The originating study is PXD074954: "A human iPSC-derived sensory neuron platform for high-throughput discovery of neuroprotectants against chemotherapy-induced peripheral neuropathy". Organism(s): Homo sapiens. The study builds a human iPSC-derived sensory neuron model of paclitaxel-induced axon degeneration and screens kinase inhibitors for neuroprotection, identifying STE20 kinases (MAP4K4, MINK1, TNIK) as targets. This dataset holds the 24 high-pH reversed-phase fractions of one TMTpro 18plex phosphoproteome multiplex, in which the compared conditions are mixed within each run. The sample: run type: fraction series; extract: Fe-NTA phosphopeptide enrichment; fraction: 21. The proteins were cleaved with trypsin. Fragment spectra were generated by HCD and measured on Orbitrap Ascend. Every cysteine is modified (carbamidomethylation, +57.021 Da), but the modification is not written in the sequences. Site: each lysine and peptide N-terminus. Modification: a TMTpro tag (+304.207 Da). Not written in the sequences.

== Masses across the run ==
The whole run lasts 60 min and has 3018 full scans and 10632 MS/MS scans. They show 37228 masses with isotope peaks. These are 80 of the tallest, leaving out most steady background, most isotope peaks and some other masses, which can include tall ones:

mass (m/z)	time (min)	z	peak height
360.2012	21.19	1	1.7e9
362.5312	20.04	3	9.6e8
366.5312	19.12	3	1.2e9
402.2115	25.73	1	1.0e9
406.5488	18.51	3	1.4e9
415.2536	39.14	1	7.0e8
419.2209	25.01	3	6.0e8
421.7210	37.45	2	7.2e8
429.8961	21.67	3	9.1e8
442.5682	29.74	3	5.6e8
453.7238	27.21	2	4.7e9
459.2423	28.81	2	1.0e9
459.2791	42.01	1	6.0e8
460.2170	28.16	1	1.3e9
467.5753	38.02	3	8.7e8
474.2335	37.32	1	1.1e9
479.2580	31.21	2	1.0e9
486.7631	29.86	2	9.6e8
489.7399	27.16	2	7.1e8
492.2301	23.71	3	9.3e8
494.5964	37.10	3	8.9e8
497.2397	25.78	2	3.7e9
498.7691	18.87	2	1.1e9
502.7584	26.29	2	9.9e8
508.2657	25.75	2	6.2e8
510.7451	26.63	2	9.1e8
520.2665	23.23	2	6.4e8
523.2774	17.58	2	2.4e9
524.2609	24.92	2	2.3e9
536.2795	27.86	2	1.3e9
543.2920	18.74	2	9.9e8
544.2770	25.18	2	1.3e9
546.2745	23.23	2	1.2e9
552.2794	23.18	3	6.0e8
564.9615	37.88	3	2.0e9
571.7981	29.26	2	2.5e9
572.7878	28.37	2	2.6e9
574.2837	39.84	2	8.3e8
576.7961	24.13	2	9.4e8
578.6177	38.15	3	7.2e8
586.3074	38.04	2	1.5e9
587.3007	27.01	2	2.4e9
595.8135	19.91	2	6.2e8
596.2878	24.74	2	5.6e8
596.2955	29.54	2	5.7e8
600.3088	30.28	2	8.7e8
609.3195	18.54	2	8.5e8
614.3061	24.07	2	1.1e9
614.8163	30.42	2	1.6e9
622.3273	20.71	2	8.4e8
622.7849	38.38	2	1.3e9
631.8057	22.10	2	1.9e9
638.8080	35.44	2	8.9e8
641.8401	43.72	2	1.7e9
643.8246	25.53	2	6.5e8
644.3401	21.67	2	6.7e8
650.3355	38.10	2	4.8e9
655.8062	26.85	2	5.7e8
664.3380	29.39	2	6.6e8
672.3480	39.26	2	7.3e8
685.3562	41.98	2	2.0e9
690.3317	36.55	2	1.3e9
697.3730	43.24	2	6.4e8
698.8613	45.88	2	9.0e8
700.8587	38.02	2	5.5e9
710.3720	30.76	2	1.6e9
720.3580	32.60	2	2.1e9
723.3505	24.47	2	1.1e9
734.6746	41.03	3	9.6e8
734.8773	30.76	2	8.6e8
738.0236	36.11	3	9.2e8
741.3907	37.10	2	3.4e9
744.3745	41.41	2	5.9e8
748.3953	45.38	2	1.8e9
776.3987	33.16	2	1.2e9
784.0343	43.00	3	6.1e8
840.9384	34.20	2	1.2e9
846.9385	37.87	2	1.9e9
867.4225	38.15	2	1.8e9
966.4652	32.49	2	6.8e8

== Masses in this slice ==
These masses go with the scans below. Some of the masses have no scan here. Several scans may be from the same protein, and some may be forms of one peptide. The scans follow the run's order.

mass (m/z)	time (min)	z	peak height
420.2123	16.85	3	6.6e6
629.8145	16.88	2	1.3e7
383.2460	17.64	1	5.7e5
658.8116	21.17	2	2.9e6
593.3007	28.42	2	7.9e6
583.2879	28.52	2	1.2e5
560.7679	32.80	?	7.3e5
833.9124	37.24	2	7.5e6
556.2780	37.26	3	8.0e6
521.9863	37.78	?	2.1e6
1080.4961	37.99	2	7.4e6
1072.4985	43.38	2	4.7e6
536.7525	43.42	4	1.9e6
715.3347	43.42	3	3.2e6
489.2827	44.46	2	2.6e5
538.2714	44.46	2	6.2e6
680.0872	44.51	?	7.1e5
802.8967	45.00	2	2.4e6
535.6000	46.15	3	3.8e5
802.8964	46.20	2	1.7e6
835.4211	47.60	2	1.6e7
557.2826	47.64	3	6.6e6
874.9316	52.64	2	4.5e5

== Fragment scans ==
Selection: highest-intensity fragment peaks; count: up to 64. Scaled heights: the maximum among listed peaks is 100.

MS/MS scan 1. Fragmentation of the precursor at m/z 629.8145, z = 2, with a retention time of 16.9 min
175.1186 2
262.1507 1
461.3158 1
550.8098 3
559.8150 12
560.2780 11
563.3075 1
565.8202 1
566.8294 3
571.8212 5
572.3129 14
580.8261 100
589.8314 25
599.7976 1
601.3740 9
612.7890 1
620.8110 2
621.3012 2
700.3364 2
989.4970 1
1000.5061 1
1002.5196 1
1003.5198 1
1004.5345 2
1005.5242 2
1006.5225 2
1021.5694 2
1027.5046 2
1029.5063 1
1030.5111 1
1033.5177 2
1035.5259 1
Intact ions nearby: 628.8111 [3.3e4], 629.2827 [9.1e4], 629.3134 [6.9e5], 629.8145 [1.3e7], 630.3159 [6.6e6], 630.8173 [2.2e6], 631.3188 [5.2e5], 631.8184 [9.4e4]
Assignments:
ion	m/z
y1	175.1186
y2	262.1507
b1	461.3158
y5	560.2780
p-98^2	580.8261
b3-98	601.3740
p-18^2	620.8110
p-17^2	621.3012
y7-98	700.3364
Peptide matches:
1. RAS(+79.97)PSNSR 0.99
Source protein: Nuclear receptor coactivator 6 (NCOA6, Q14686)

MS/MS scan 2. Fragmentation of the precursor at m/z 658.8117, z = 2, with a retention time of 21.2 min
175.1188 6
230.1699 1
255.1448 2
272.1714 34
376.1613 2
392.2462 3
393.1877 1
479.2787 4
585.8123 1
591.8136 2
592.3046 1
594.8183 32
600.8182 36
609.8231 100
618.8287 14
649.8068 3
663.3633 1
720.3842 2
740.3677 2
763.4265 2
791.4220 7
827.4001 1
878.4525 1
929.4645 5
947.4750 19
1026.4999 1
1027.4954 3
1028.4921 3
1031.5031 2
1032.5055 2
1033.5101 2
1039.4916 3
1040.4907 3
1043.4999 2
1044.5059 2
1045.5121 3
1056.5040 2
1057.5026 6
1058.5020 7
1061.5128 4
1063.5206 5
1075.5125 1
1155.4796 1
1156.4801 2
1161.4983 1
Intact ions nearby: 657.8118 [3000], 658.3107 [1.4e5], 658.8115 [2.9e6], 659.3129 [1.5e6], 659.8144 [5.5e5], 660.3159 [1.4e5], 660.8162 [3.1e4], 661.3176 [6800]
Assignments:
ion	m/z
y1	175.1188
y2-17	255.1448
y2	272.1714
b1	392.2462
b2	479.2787
p-98^2	609.8231
p-18^2	649.8068
b4	663.3633
b5	720.3842
y8-98	740.3677
a6	763.4265
b6	791.4220
y9-98	827.4001
b7	878.4525
b8-98	947.4750
Peptide matches:
1. SSPSGASS(+79.97)PR 0.99
Source protein: E3 ubiquitin-protein ligase MYCBP2 (MYCBP2, O75592)

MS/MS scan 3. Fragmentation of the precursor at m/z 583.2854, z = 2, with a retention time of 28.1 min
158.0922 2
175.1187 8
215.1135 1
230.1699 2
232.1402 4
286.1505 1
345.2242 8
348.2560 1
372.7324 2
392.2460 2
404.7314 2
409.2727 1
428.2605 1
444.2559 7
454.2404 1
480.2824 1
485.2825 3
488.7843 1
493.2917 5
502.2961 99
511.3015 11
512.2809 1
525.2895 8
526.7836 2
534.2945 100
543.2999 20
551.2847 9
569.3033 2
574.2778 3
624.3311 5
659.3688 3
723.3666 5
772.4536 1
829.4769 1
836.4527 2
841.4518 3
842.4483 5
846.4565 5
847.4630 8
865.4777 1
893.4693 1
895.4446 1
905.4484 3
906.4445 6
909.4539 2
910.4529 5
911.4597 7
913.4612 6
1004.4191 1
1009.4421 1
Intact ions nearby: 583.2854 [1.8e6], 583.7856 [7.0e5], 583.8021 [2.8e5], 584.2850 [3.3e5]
Assignments:
ion	m/z
y1-17	158.0922
y1	175.1187
y2-17	215.1135
y2	232.1402
y3	345.2242
b1	392.2460
y4-98	428.2605
b2	493.2917
p-98^2	534.2945
p-64^2	551.2847
p-18^2	574.2778
b4-98	723.3666
b5-98	836.4527
b6-98	893.4693
Peptide matches:
1. STM(+15.99)T(+79.97)LGR 0.98
Source protein: ELKS/Rab6-interacting/CAST family member 1 (ERC1, Q8IUD2)

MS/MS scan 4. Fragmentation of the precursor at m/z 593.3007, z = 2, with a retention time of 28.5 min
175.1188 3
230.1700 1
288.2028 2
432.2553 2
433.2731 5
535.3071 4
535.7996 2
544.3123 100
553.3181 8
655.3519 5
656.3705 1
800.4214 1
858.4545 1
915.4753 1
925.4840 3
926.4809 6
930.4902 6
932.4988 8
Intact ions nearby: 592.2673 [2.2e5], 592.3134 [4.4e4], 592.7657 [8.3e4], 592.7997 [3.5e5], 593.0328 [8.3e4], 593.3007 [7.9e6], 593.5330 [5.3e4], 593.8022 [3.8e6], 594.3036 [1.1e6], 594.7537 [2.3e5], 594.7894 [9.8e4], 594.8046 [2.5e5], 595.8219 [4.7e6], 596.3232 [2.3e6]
Assignments:
ion	m/z
y1	175.1188
y4	432.2553
b1	433.2731
p-98^2	544.3123
y7-98	655.3519
b4-98	656.3705
Peptide matches:
1. QPGS(+79.97)IGSR 0.85
Source protein: TBC1 domain family member 9B (TBC1D9B, Q66K14)

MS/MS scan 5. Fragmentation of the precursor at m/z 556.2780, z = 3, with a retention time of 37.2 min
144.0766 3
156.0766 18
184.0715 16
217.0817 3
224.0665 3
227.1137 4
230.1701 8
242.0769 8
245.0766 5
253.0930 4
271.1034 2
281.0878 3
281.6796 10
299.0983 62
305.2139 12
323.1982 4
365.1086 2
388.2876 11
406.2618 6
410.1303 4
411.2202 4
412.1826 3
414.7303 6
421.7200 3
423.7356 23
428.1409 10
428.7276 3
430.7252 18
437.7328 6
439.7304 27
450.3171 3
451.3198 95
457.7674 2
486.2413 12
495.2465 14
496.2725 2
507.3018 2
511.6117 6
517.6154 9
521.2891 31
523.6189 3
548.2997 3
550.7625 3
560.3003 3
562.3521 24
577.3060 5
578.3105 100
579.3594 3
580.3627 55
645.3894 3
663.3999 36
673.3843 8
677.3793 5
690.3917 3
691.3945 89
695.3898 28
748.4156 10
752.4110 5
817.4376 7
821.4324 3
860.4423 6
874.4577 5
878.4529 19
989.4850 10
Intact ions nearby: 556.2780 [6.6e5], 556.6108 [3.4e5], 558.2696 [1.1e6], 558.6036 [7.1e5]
Assignments:
ion	m/z
int. DE-28	217.0817
int. DE	245.0766
y2-18^2	281.6796
intact tag	305.2139
b1	406.2618
y5-98^2	411.2202
y6-98^2	439.7304
y1	451.3198
y7-98^2	496.2725
b2	521.2891
p-98^3	523.6189
b3-18	560.3003
y2-18	562.3521
b3	578.3105
y2	580.3627
a4	663.3999
b4-18	673.3843
y3-18	677.3793
b4	691.3945
y3	695.3898
b5	748.4156
y4	752.4110
b6-98	817.4376
y5-98	821.4324
b7-98	874.4577
y6-98	878.4529
b8-98	989.4850
Peptide matches:
1. TDGLGS(+79.97)GDEK 0.99
Source protein: Protein naked cuticle homolog 1 (NKD1, Q969G9)

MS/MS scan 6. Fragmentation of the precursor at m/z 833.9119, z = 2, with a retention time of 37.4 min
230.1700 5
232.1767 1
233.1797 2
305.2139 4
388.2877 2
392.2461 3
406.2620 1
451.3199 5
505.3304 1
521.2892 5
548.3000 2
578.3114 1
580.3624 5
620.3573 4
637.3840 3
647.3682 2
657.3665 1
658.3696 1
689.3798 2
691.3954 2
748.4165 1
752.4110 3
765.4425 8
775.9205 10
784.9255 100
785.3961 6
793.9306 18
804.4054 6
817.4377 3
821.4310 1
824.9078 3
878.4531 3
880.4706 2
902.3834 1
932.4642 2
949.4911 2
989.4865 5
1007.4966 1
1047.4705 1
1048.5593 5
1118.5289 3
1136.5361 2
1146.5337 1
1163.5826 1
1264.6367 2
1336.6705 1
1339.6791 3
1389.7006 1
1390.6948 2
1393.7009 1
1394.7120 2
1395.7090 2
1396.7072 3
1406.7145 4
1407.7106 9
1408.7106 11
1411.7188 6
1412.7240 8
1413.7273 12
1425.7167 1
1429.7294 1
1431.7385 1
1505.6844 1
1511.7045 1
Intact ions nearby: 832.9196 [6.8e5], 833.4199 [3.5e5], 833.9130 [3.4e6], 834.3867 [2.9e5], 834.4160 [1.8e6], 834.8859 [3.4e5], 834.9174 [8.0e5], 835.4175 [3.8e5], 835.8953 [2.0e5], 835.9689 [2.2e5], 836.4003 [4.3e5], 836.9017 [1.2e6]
The same neutral mass as scan 5, in a different charge state and at about the same time. The peaks in common include that scan's b1, b2, b3, b4, b5, y1, y2 and y4.
Assignments:
ion	m/z
intact tag	305.2139
b1	406.2620
y1	451.3199
b2	521.2892
b3	578.3114
y2	580.3624
b4	691.3954
b5	748.4165
y4	752.4110
p-98^2	784.9255
b6-98	817.4377
y5-98	821.4310
p-18^2	824.9078
y6-98	878.4531
y5-17	902.3834
b8-98	989.4865
y8-98	1048.5593
b9-98	1118.5289
y8	1146.5337
y9-98	1163.5826
Peptide matches:
1. TDGLGS(+79.97)GDEK 0.95
2. TDGLGS(+79.97)DGEK 0.05
These differ by one swap of neighbours.
Source protein: Protein naked cuticle homolog 1 (NKD1, Q969G9)

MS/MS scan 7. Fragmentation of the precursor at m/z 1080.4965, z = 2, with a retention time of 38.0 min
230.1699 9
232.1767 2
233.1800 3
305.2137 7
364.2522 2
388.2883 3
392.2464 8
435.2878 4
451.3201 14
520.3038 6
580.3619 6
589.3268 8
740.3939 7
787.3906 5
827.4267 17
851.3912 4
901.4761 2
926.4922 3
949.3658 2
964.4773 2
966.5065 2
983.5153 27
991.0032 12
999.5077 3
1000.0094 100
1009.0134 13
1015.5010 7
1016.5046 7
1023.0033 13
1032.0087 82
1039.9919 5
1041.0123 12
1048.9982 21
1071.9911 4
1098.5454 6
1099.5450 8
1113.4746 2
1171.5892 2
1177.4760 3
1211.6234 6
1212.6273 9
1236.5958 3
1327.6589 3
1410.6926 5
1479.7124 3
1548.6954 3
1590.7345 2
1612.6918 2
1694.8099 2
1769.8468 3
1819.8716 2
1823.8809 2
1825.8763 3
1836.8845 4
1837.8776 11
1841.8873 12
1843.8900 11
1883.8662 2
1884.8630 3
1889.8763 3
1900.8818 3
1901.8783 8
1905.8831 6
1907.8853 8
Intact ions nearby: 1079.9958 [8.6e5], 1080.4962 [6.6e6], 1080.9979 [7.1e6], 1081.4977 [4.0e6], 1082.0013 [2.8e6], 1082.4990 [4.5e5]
Assignments:
ion	m/z
intact tag	305.2137
a1	364.2522
b1	392.2464
y1	451.3201
b2	520.3038
y2	580.3619
b3-98	589.3268
y3	740.3939
y4	827.4267
b5-98	851.3912
y5	926.4922
b5	949.3658
b6-98	964.4773
y6	983.5153
p-17^2	1071.9911
y7	1098.5454
y7 isotope	1099.5450
b7-64	1113.4746
b7	1177.4760
y8	1211.6234
y8 isotope	1212.6273
Peptide matches:
1. SQS(+79.97)M(+15.99)DIDGVSCEK 0.99
Source protein: Ubiquitin conjugation factor E4 B (UBE4B, O95155)

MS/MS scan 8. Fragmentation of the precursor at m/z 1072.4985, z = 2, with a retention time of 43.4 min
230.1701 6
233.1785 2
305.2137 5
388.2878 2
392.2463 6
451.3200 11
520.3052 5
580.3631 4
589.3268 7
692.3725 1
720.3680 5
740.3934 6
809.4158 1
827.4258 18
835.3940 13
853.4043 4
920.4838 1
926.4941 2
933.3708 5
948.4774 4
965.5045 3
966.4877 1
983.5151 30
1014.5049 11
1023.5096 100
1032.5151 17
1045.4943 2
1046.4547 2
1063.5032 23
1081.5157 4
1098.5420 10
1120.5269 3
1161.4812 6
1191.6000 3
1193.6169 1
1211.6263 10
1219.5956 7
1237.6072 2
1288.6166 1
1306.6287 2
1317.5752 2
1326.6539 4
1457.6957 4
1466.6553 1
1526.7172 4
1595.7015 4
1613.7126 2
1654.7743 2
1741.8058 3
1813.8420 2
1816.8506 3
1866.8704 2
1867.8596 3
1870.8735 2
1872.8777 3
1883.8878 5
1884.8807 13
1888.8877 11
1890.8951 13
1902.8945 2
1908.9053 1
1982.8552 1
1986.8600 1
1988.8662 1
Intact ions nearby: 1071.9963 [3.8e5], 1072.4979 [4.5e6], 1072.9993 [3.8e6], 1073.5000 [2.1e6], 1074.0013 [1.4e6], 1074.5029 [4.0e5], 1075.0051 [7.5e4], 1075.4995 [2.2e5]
Against scan 7, the neutral mass is about 16.00 Da lighter. The peaks in common include that scan's y1, y2, y3, y4, y5, y6, y7 and y8. Shifted by that mass: that scan's b5 to 933.3708, b7 to 1161.4812.
Assignments:
ion	m/z
intact tag	305.2137
b1	392.2463
y1	451.3200
b2	520.3052
y2	580.3631
b3-98	589.3268
b4-98	720.3680
y3	740.3934
y4-18	809.4158
y4	827.4258
b5-98	835.3940
y5	926.4941
b5	933.3708
b6-98	948.4774
y6-18	965.5045
y6-17	966.4877
y6	983.5151
p-98^2	1023.5096
b6	1046.4547
p-18^2	1063.5032
y7-17	1081.5157
y7	1098.5420
b8-98	1120.5269
b7	1161.4812
y8-18	1193.6169
y8	1211.6263
b9-98	1219.5956
b10-98	1306.6287
b9	1317.5752
y9	1326.6539
y10	1457.6957
b11-98	1466.6553
y11-98	1526.7172
b12-98	1595.7015
y12-98	1654.7743
Peptide matches:
1. SQS(+79.97)MDIDGVSCEK 0.99
Source protein: Ubiquitin conjugation factor E4 B (UBE4B, O95155)

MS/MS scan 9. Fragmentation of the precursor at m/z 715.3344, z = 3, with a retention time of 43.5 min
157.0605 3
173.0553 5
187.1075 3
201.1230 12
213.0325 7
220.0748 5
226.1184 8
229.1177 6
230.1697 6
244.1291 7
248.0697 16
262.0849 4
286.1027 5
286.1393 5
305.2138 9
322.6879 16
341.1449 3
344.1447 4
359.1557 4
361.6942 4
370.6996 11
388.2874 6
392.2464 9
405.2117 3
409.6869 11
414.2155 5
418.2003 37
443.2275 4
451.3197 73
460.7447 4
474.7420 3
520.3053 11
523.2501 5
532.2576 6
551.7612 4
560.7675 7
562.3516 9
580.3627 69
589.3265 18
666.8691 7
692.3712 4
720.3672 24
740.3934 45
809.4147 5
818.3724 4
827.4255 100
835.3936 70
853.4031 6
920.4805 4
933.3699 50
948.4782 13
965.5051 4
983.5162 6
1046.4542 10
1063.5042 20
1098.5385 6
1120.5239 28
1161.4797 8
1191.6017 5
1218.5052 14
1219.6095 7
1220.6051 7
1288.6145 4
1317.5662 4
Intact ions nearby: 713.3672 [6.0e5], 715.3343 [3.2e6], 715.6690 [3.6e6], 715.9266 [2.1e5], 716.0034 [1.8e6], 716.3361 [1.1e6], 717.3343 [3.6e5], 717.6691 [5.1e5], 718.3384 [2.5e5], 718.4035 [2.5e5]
Same neutral mass as scan 8, in a different charge state and at about the same time. The peaks in common include scan 8's b7, b9, y1, y2, y3, y4, y6 and y7.
Assignments:
ion	m/z
int. DG	173.0553
int. VS	187.1075
int. DI-28	201.1230
int. SC-28	220.0748
int. GVS-18	226.1184
int. DI	229.1177
int. GVS	244.1291
int. SC	248.0697
int. IDG	286.1393
intact tag	305.2138
int. DID	344.1447
int. DGVS	359.1557
y3-18^2	361.6942
y3^2	370.6996
b1	392.2464
y4-18^2	405.2117
y4^2	414.2155
y1	451.3197
b2	520.3053
y2-18	562.3516
y2	580.3627
b3-98	589.3265
b4-98	720.3672
y3	740.3934
y4-18	809.4147
y4	827.4255
b5-98	835.3936
b5	933.3699
b6-98	948.4782
y6-18	965.5051
y6	983.5162
b6	1046.4542
b7-98	1063.5042
y7	1098.5385
b8-98	1120.5239
b7	1161.4797
b8	1218.5052
b9	1317.5662
Peptide matches:
1. SQS(+79.97)MDIDGVSCEK 0.99
Source protein: Ubiquitin conjugation factor E4 B (UBE4B, O95155)

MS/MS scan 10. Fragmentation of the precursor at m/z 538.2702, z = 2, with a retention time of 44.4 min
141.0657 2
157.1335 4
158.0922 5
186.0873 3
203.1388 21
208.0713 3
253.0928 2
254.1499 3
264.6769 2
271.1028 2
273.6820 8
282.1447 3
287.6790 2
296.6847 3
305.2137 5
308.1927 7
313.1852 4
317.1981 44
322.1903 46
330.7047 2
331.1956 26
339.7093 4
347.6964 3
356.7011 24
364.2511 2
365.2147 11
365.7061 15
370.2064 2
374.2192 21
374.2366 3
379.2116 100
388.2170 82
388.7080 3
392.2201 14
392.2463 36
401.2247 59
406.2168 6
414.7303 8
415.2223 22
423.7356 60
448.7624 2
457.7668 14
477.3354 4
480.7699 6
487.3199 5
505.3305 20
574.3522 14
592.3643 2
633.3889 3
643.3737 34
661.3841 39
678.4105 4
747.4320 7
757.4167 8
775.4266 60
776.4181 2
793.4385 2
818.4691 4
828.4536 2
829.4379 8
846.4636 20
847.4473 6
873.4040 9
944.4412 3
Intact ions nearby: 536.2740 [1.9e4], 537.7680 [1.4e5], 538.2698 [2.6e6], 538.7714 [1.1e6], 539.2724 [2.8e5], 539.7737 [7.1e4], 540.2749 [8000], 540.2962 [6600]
Assignments:
ion	m/z
y2	203.1388
intact tag	305.2137
a1	364.2511
b1	392.2463
a2	477.3354
b2-18	487.3199
b2	505.3305
b3-18	574.3522
b3	592.3643
b4-98	661.3841
b5-98	775.4266
b6-98	846.4636
b5	873.4040
b6	944.4412
Peptide matches:
1. SISS(+79.97)NAL 0.98
Source protein: Phosphatidylinositol-3,5-bisphosphate 3-phosphatase MTMR14 (MTMR14, Q8NCE2)

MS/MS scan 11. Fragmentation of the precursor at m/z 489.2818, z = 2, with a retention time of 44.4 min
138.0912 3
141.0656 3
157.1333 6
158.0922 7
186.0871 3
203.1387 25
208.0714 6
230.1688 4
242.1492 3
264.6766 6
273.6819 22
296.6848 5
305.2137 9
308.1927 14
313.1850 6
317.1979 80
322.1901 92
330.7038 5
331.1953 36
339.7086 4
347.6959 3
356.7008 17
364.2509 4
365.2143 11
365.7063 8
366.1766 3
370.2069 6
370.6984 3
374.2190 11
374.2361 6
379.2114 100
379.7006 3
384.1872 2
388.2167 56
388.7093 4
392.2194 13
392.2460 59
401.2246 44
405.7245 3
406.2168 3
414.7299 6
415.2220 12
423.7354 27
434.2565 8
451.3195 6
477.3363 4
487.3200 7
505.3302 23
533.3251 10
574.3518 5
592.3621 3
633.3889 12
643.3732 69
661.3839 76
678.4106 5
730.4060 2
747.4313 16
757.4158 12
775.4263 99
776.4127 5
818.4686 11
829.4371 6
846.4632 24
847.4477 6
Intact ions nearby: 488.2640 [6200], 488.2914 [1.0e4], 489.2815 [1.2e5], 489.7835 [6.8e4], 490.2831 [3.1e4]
Against scan 10, the neutral mass is about 97.98 Da lighter. Shared peaks include that scan's b1, b2, b3 and y2. Moved by the same mass: that scan's b5 to 775.4263, b6 to 846.4632.
Assignments:
ion	m/z
y2	203.1387
intact tag	305.2137
a1	364.2509
int. ISS(-18.01)N	384.1872
b1	392.2460
a2	477.3363
b2-18	487.3200
b2	505.3302
b3-18	574.3518
b3	592.3621
a4	633.3889
b4-18	643.3732
b4	661.3839
a5	747.4313
b5-18	757.4158
b5	775.4263
a6	818.4686
b6-17	829.4371
b6	846.4632
Peptide matches:
1. SISS(-18.01)NAL 0.85
Source protein: Phosphatidylinositol-3,5-bisphosphate 3-phosphatase MTMR14 (MTMR14, Q8NCE2)

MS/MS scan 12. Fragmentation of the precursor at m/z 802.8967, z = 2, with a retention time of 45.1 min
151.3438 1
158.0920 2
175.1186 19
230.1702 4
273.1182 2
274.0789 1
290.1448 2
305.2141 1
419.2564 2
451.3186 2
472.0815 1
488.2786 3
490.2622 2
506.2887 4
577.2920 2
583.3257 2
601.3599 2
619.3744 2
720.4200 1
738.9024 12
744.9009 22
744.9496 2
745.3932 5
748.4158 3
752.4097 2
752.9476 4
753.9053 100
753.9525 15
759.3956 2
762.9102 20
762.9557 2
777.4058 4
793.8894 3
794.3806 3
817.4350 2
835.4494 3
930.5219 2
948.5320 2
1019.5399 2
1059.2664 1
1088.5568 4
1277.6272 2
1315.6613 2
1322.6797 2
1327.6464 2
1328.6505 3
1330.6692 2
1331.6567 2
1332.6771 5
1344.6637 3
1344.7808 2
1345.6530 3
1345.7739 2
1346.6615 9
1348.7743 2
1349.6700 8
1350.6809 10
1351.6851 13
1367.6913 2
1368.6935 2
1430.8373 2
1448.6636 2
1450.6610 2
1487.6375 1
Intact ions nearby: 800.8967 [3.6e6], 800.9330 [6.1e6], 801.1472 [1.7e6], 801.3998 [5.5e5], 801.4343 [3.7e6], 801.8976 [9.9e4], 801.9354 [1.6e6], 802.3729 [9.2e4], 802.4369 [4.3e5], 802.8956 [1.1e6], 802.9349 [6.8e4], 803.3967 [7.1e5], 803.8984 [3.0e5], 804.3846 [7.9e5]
Assignments:
ion	m/z
y1-17	158.0920
y1	175.1186
y2-17	273.1182
y2	290.1448
intact tag	305.2141
b1	419.2564
b2-18	488.2786
y4	490.2622
b2	506.2887
b3-18	601.3599
b3	619.3744
a4	720.4200
b4	748.4158
p-98^2	753.9053
y7-98	759.3956
p-18^2	793.8894
p-17^2	794.3806
b5-18	817.4350
b5	835.4494
b6-18	930.5219
b6	948.5320
y10-98	1088.5568
b9	1315.6613
Peptide matches:
1. NSLESIS(+79.97)SIDR 0.70
2. NSLES(+79.97)ISSIDR 0.25
The site of the modification is ambiguous.
Source protein: Protein scribble homolog (SCRIB, Q14160)

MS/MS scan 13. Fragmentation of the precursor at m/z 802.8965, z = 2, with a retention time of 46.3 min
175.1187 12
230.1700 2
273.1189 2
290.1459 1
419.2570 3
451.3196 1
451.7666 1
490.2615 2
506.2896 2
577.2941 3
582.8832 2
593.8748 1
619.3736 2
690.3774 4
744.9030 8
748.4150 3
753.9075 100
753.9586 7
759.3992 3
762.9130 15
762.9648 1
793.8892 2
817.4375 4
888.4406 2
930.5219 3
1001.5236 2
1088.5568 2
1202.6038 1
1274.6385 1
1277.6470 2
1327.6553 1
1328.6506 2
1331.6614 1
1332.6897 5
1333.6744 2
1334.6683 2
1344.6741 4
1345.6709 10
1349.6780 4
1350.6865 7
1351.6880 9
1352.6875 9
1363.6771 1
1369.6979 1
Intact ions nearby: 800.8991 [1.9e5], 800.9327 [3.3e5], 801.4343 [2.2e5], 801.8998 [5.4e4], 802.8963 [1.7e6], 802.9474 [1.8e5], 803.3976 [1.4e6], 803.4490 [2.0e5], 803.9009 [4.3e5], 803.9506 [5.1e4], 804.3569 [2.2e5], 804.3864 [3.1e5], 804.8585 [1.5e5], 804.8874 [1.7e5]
Assignments:
ion	m/z
y1	175.1187
y2-17	273.1189
y2	290.1459
b1	419.2570
y4	490.2615
b2	506.2896
y5	577.2941
b3	619.3736
y6	690.3774
b4	748.4150
p-98^2	753.9075
y7-98	759.3992
p-18^2	793.8892
b5-98	817.4375
y8-98	888.4406
b6-98	930.5219
y9-98	1001.5236
y10-98	1088.5568
b10-98	1332.6897
Peptide matches:
1. NSLES(+79.97)ISSIDR 0.99
Source protein: Protein scribble homolog (SCRIB, Q14160)

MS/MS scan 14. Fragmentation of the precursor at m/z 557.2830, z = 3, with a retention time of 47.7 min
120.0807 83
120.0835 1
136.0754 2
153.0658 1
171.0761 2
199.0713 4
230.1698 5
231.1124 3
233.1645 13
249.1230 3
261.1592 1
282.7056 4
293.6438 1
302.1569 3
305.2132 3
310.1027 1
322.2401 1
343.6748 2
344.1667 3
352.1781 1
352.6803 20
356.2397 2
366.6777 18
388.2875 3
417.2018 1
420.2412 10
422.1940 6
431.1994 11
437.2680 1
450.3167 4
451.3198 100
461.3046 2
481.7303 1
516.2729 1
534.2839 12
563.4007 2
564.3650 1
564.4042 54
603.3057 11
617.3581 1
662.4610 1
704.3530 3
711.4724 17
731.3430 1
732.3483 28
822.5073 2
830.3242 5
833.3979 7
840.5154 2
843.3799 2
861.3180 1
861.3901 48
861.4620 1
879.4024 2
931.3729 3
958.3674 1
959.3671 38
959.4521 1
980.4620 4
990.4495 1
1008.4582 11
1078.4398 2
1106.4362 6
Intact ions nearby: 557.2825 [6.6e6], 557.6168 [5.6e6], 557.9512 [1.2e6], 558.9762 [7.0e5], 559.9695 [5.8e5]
Assignments:
ion	m/z
immonium F	120.0807
int. FL-28	233.1645
int. FL	261.1592
y2^2	282.7056
intact tag	305.2132
y3^2	356.2397
b1	420.2412
y1	451.3198
b2-18	516.2729
b2	534.2839
y2	564.4042
b3-98	603.3057
y3	711.4724
b4-98	732.3483
y4-18	822.5073
b4	830.3242
y4	840.5154
b5-98	861.3901
a5	931.3729
b5	959.3671
b6-98	1008.4582
a6	1078.4398
b6	1106.4362
Peptide matches:
1. DNS(+79.97)EEFLK 0.99
Source protein: Ataxin-2 (ATXN2, Q99700)

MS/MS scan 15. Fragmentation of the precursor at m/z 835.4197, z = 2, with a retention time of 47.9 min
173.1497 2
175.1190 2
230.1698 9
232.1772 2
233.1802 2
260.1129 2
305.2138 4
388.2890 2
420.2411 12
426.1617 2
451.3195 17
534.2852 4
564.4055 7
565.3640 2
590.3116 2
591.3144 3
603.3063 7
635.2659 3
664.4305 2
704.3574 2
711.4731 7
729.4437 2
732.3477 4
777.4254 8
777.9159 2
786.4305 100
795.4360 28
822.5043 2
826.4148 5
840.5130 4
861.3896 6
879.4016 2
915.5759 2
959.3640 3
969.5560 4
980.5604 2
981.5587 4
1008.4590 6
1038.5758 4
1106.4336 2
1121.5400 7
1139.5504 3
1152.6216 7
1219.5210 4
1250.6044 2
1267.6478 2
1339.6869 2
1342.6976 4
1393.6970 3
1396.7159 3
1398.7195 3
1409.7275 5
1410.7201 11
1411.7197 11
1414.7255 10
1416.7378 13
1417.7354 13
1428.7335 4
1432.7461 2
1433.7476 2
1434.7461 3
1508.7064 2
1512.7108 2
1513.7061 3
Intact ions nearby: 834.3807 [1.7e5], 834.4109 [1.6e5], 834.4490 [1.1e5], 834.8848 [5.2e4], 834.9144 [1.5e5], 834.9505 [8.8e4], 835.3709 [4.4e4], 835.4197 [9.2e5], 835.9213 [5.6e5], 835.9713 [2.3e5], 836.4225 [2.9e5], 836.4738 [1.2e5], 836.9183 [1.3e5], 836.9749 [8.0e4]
The same neutral mass as scan 14, in a different charge state and at about the same time. Recurring here: that scan's b1, b2, b5, b6, y1, y2, y3 and y4.
Assignments:
ion	m/z
intact tag	305.2138
b1	420.2411
y1	451.3195
b2	534.2852
y2	564.4055
b3-98	603.3063
y3	711.4731
b4-98	732.3477
p-98^2	786.4305
y4-18	822.5043
p-18^2	826.4148
y4	840.5130
b5-98	861.3896
b5	959.3640
y5	969.5560
b6-98	1008.4590
y6-98	1038.5758
b6	1106.4336
b7-98	1121.5400
y7-98	1152.6216
b7	1219.5210
y7	1250.6044
Peptide matches:
1. DNS(+79.97)EEFLK 0.99
Source protein: Ataxin-2 (ATXN2, Q99700)

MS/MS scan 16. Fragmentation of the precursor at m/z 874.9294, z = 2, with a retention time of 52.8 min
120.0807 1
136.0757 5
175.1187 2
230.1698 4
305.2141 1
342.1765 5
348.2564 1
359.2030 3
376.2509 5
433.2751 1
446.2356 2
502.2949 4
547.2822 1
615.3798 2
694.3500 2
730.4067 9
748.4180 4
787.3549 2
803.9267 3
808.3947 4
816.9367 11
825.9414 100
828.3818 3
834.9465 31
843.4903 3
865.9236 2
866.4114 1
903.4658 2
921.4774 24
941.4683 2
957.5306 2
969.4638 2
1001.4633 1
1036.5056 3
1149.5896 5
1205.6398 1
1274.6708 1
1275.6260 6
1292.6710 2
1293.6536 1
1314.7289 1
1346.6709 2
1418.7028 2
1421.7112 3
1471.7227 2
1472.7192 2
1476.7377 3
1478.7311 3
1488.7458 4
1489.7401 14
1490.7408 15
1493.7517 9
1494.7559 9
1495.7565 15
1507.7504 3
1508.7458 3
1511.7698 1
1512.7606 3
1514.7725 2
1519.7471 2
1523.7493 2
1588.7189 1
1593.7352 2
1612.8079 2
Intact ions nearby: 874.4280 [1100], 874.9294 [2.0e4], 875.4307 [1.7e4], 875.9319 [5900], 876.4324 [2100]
Assignments:
ion	m/z
immonium F	120.0807
y1	175.1187
intact tag	305.2141
y3-17	342.1765
a1	348.2564
y3	359.2030
b1	376.2509
b2	433.2751
y4	446.2356
b3-98	502.2949
y5	547.2822
b4-98	615.3798
y6	694.3500
b5-98	730.4067
y7	808.3947
p-98^2	825.9414
b5	828.3818
b6-98	843.4903
p-18^2	865.9236
p-17^2	866.4114
y8-18	903.4658
y8	921.4774
b6	941.4683
b7-98	957.5306
y9	1036.5056
y10	1149.5896
b9-98	1205.6398
y12-98	1275.6260
b10-98	1292.6710
Peptide matches:
1. AGS(+79.97)LDLNFTSPSR 0.99
Source protein: E3 ubiquitin-protein ligase SH3RF3 (SH3RF3, Q8TEJ3)

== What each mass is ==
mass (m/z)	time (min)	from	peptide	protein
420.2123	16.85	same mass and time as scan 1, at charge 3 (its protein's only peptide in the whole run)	RAS(+79.97)PSNSR	NCOA6 (rests on one peptide)
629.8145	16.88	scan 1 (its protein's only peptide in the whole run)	RAS(+79.97)PSNSR	NCOA6 (rests on one peptide)
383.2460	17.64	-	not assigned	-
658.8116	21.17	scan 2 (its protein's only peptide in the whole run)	SSPSGASS(+79.97)PR	MYCBP2 (rests on one peptide)
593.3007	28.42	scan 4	QPGS(+79.97)IGSR	TBC1D9B
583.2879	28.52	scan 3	STM(+15.99)T(+79.97)LGR	ERC1
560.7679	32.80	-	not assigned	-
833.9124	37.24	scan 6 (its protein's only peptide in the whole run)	TDGLGS(+79.97)GDEK	NKD1 (rests on one peptide)
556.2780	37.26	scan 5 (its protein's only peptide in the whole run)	TDGLGS(+79.97)GDEK	NKD1 (rests on one peptide)
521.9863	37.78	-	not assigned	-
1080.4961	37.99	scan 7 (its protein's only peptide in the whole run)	SQS(+79.97)M(+15.99)DIDGVSCEK	UBE4B (rests on one peptide)
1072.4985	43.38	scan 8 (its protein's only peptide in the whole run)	SQS(+79.97)MDIDGVSCEK	UBE4B (rests on one peptide)
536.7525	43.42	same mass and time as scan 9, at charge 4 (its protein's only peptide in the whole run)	SQS(+79.97)MDIDGVSCEK	UBE4B (rests on one peptide)
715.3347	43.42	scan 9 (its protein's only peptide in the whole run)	SQS(+79.97)MDIDGVSCEK	UBE4B (rests on one peptide)
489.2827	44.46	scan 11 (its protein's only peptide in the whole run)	SISS(-18.01)NAL	MTMR14 (rests on one peptide)
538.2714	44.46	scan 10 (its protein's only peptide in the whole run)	SISS(+79.97)NAL	MTMR14 (rests on one peptide)
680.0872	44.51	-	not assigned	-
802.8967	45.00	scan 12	NSLESIS(+79.97)SIDR (site uncertain)	SCRIB
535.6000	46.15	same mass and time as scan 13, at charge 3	NSLES(+79.97)ISSIDR	SCRIB
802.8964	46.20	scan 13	NSLES(+79.97)ISSIDR	SCRIB
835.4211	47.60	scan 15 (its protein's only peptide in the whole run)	DNS(+79.97)EEFLK	ATXN2 (rests on one peptide)
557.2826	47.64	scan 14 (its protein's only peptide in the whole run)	DNS(+79.97)EEFLK	ATXN2 (rests on one peptide)
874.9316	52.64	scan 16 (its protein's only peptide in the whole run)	AGS(+79.97)LDLNFTSPSR	SH3RF3 (rests on one peptide)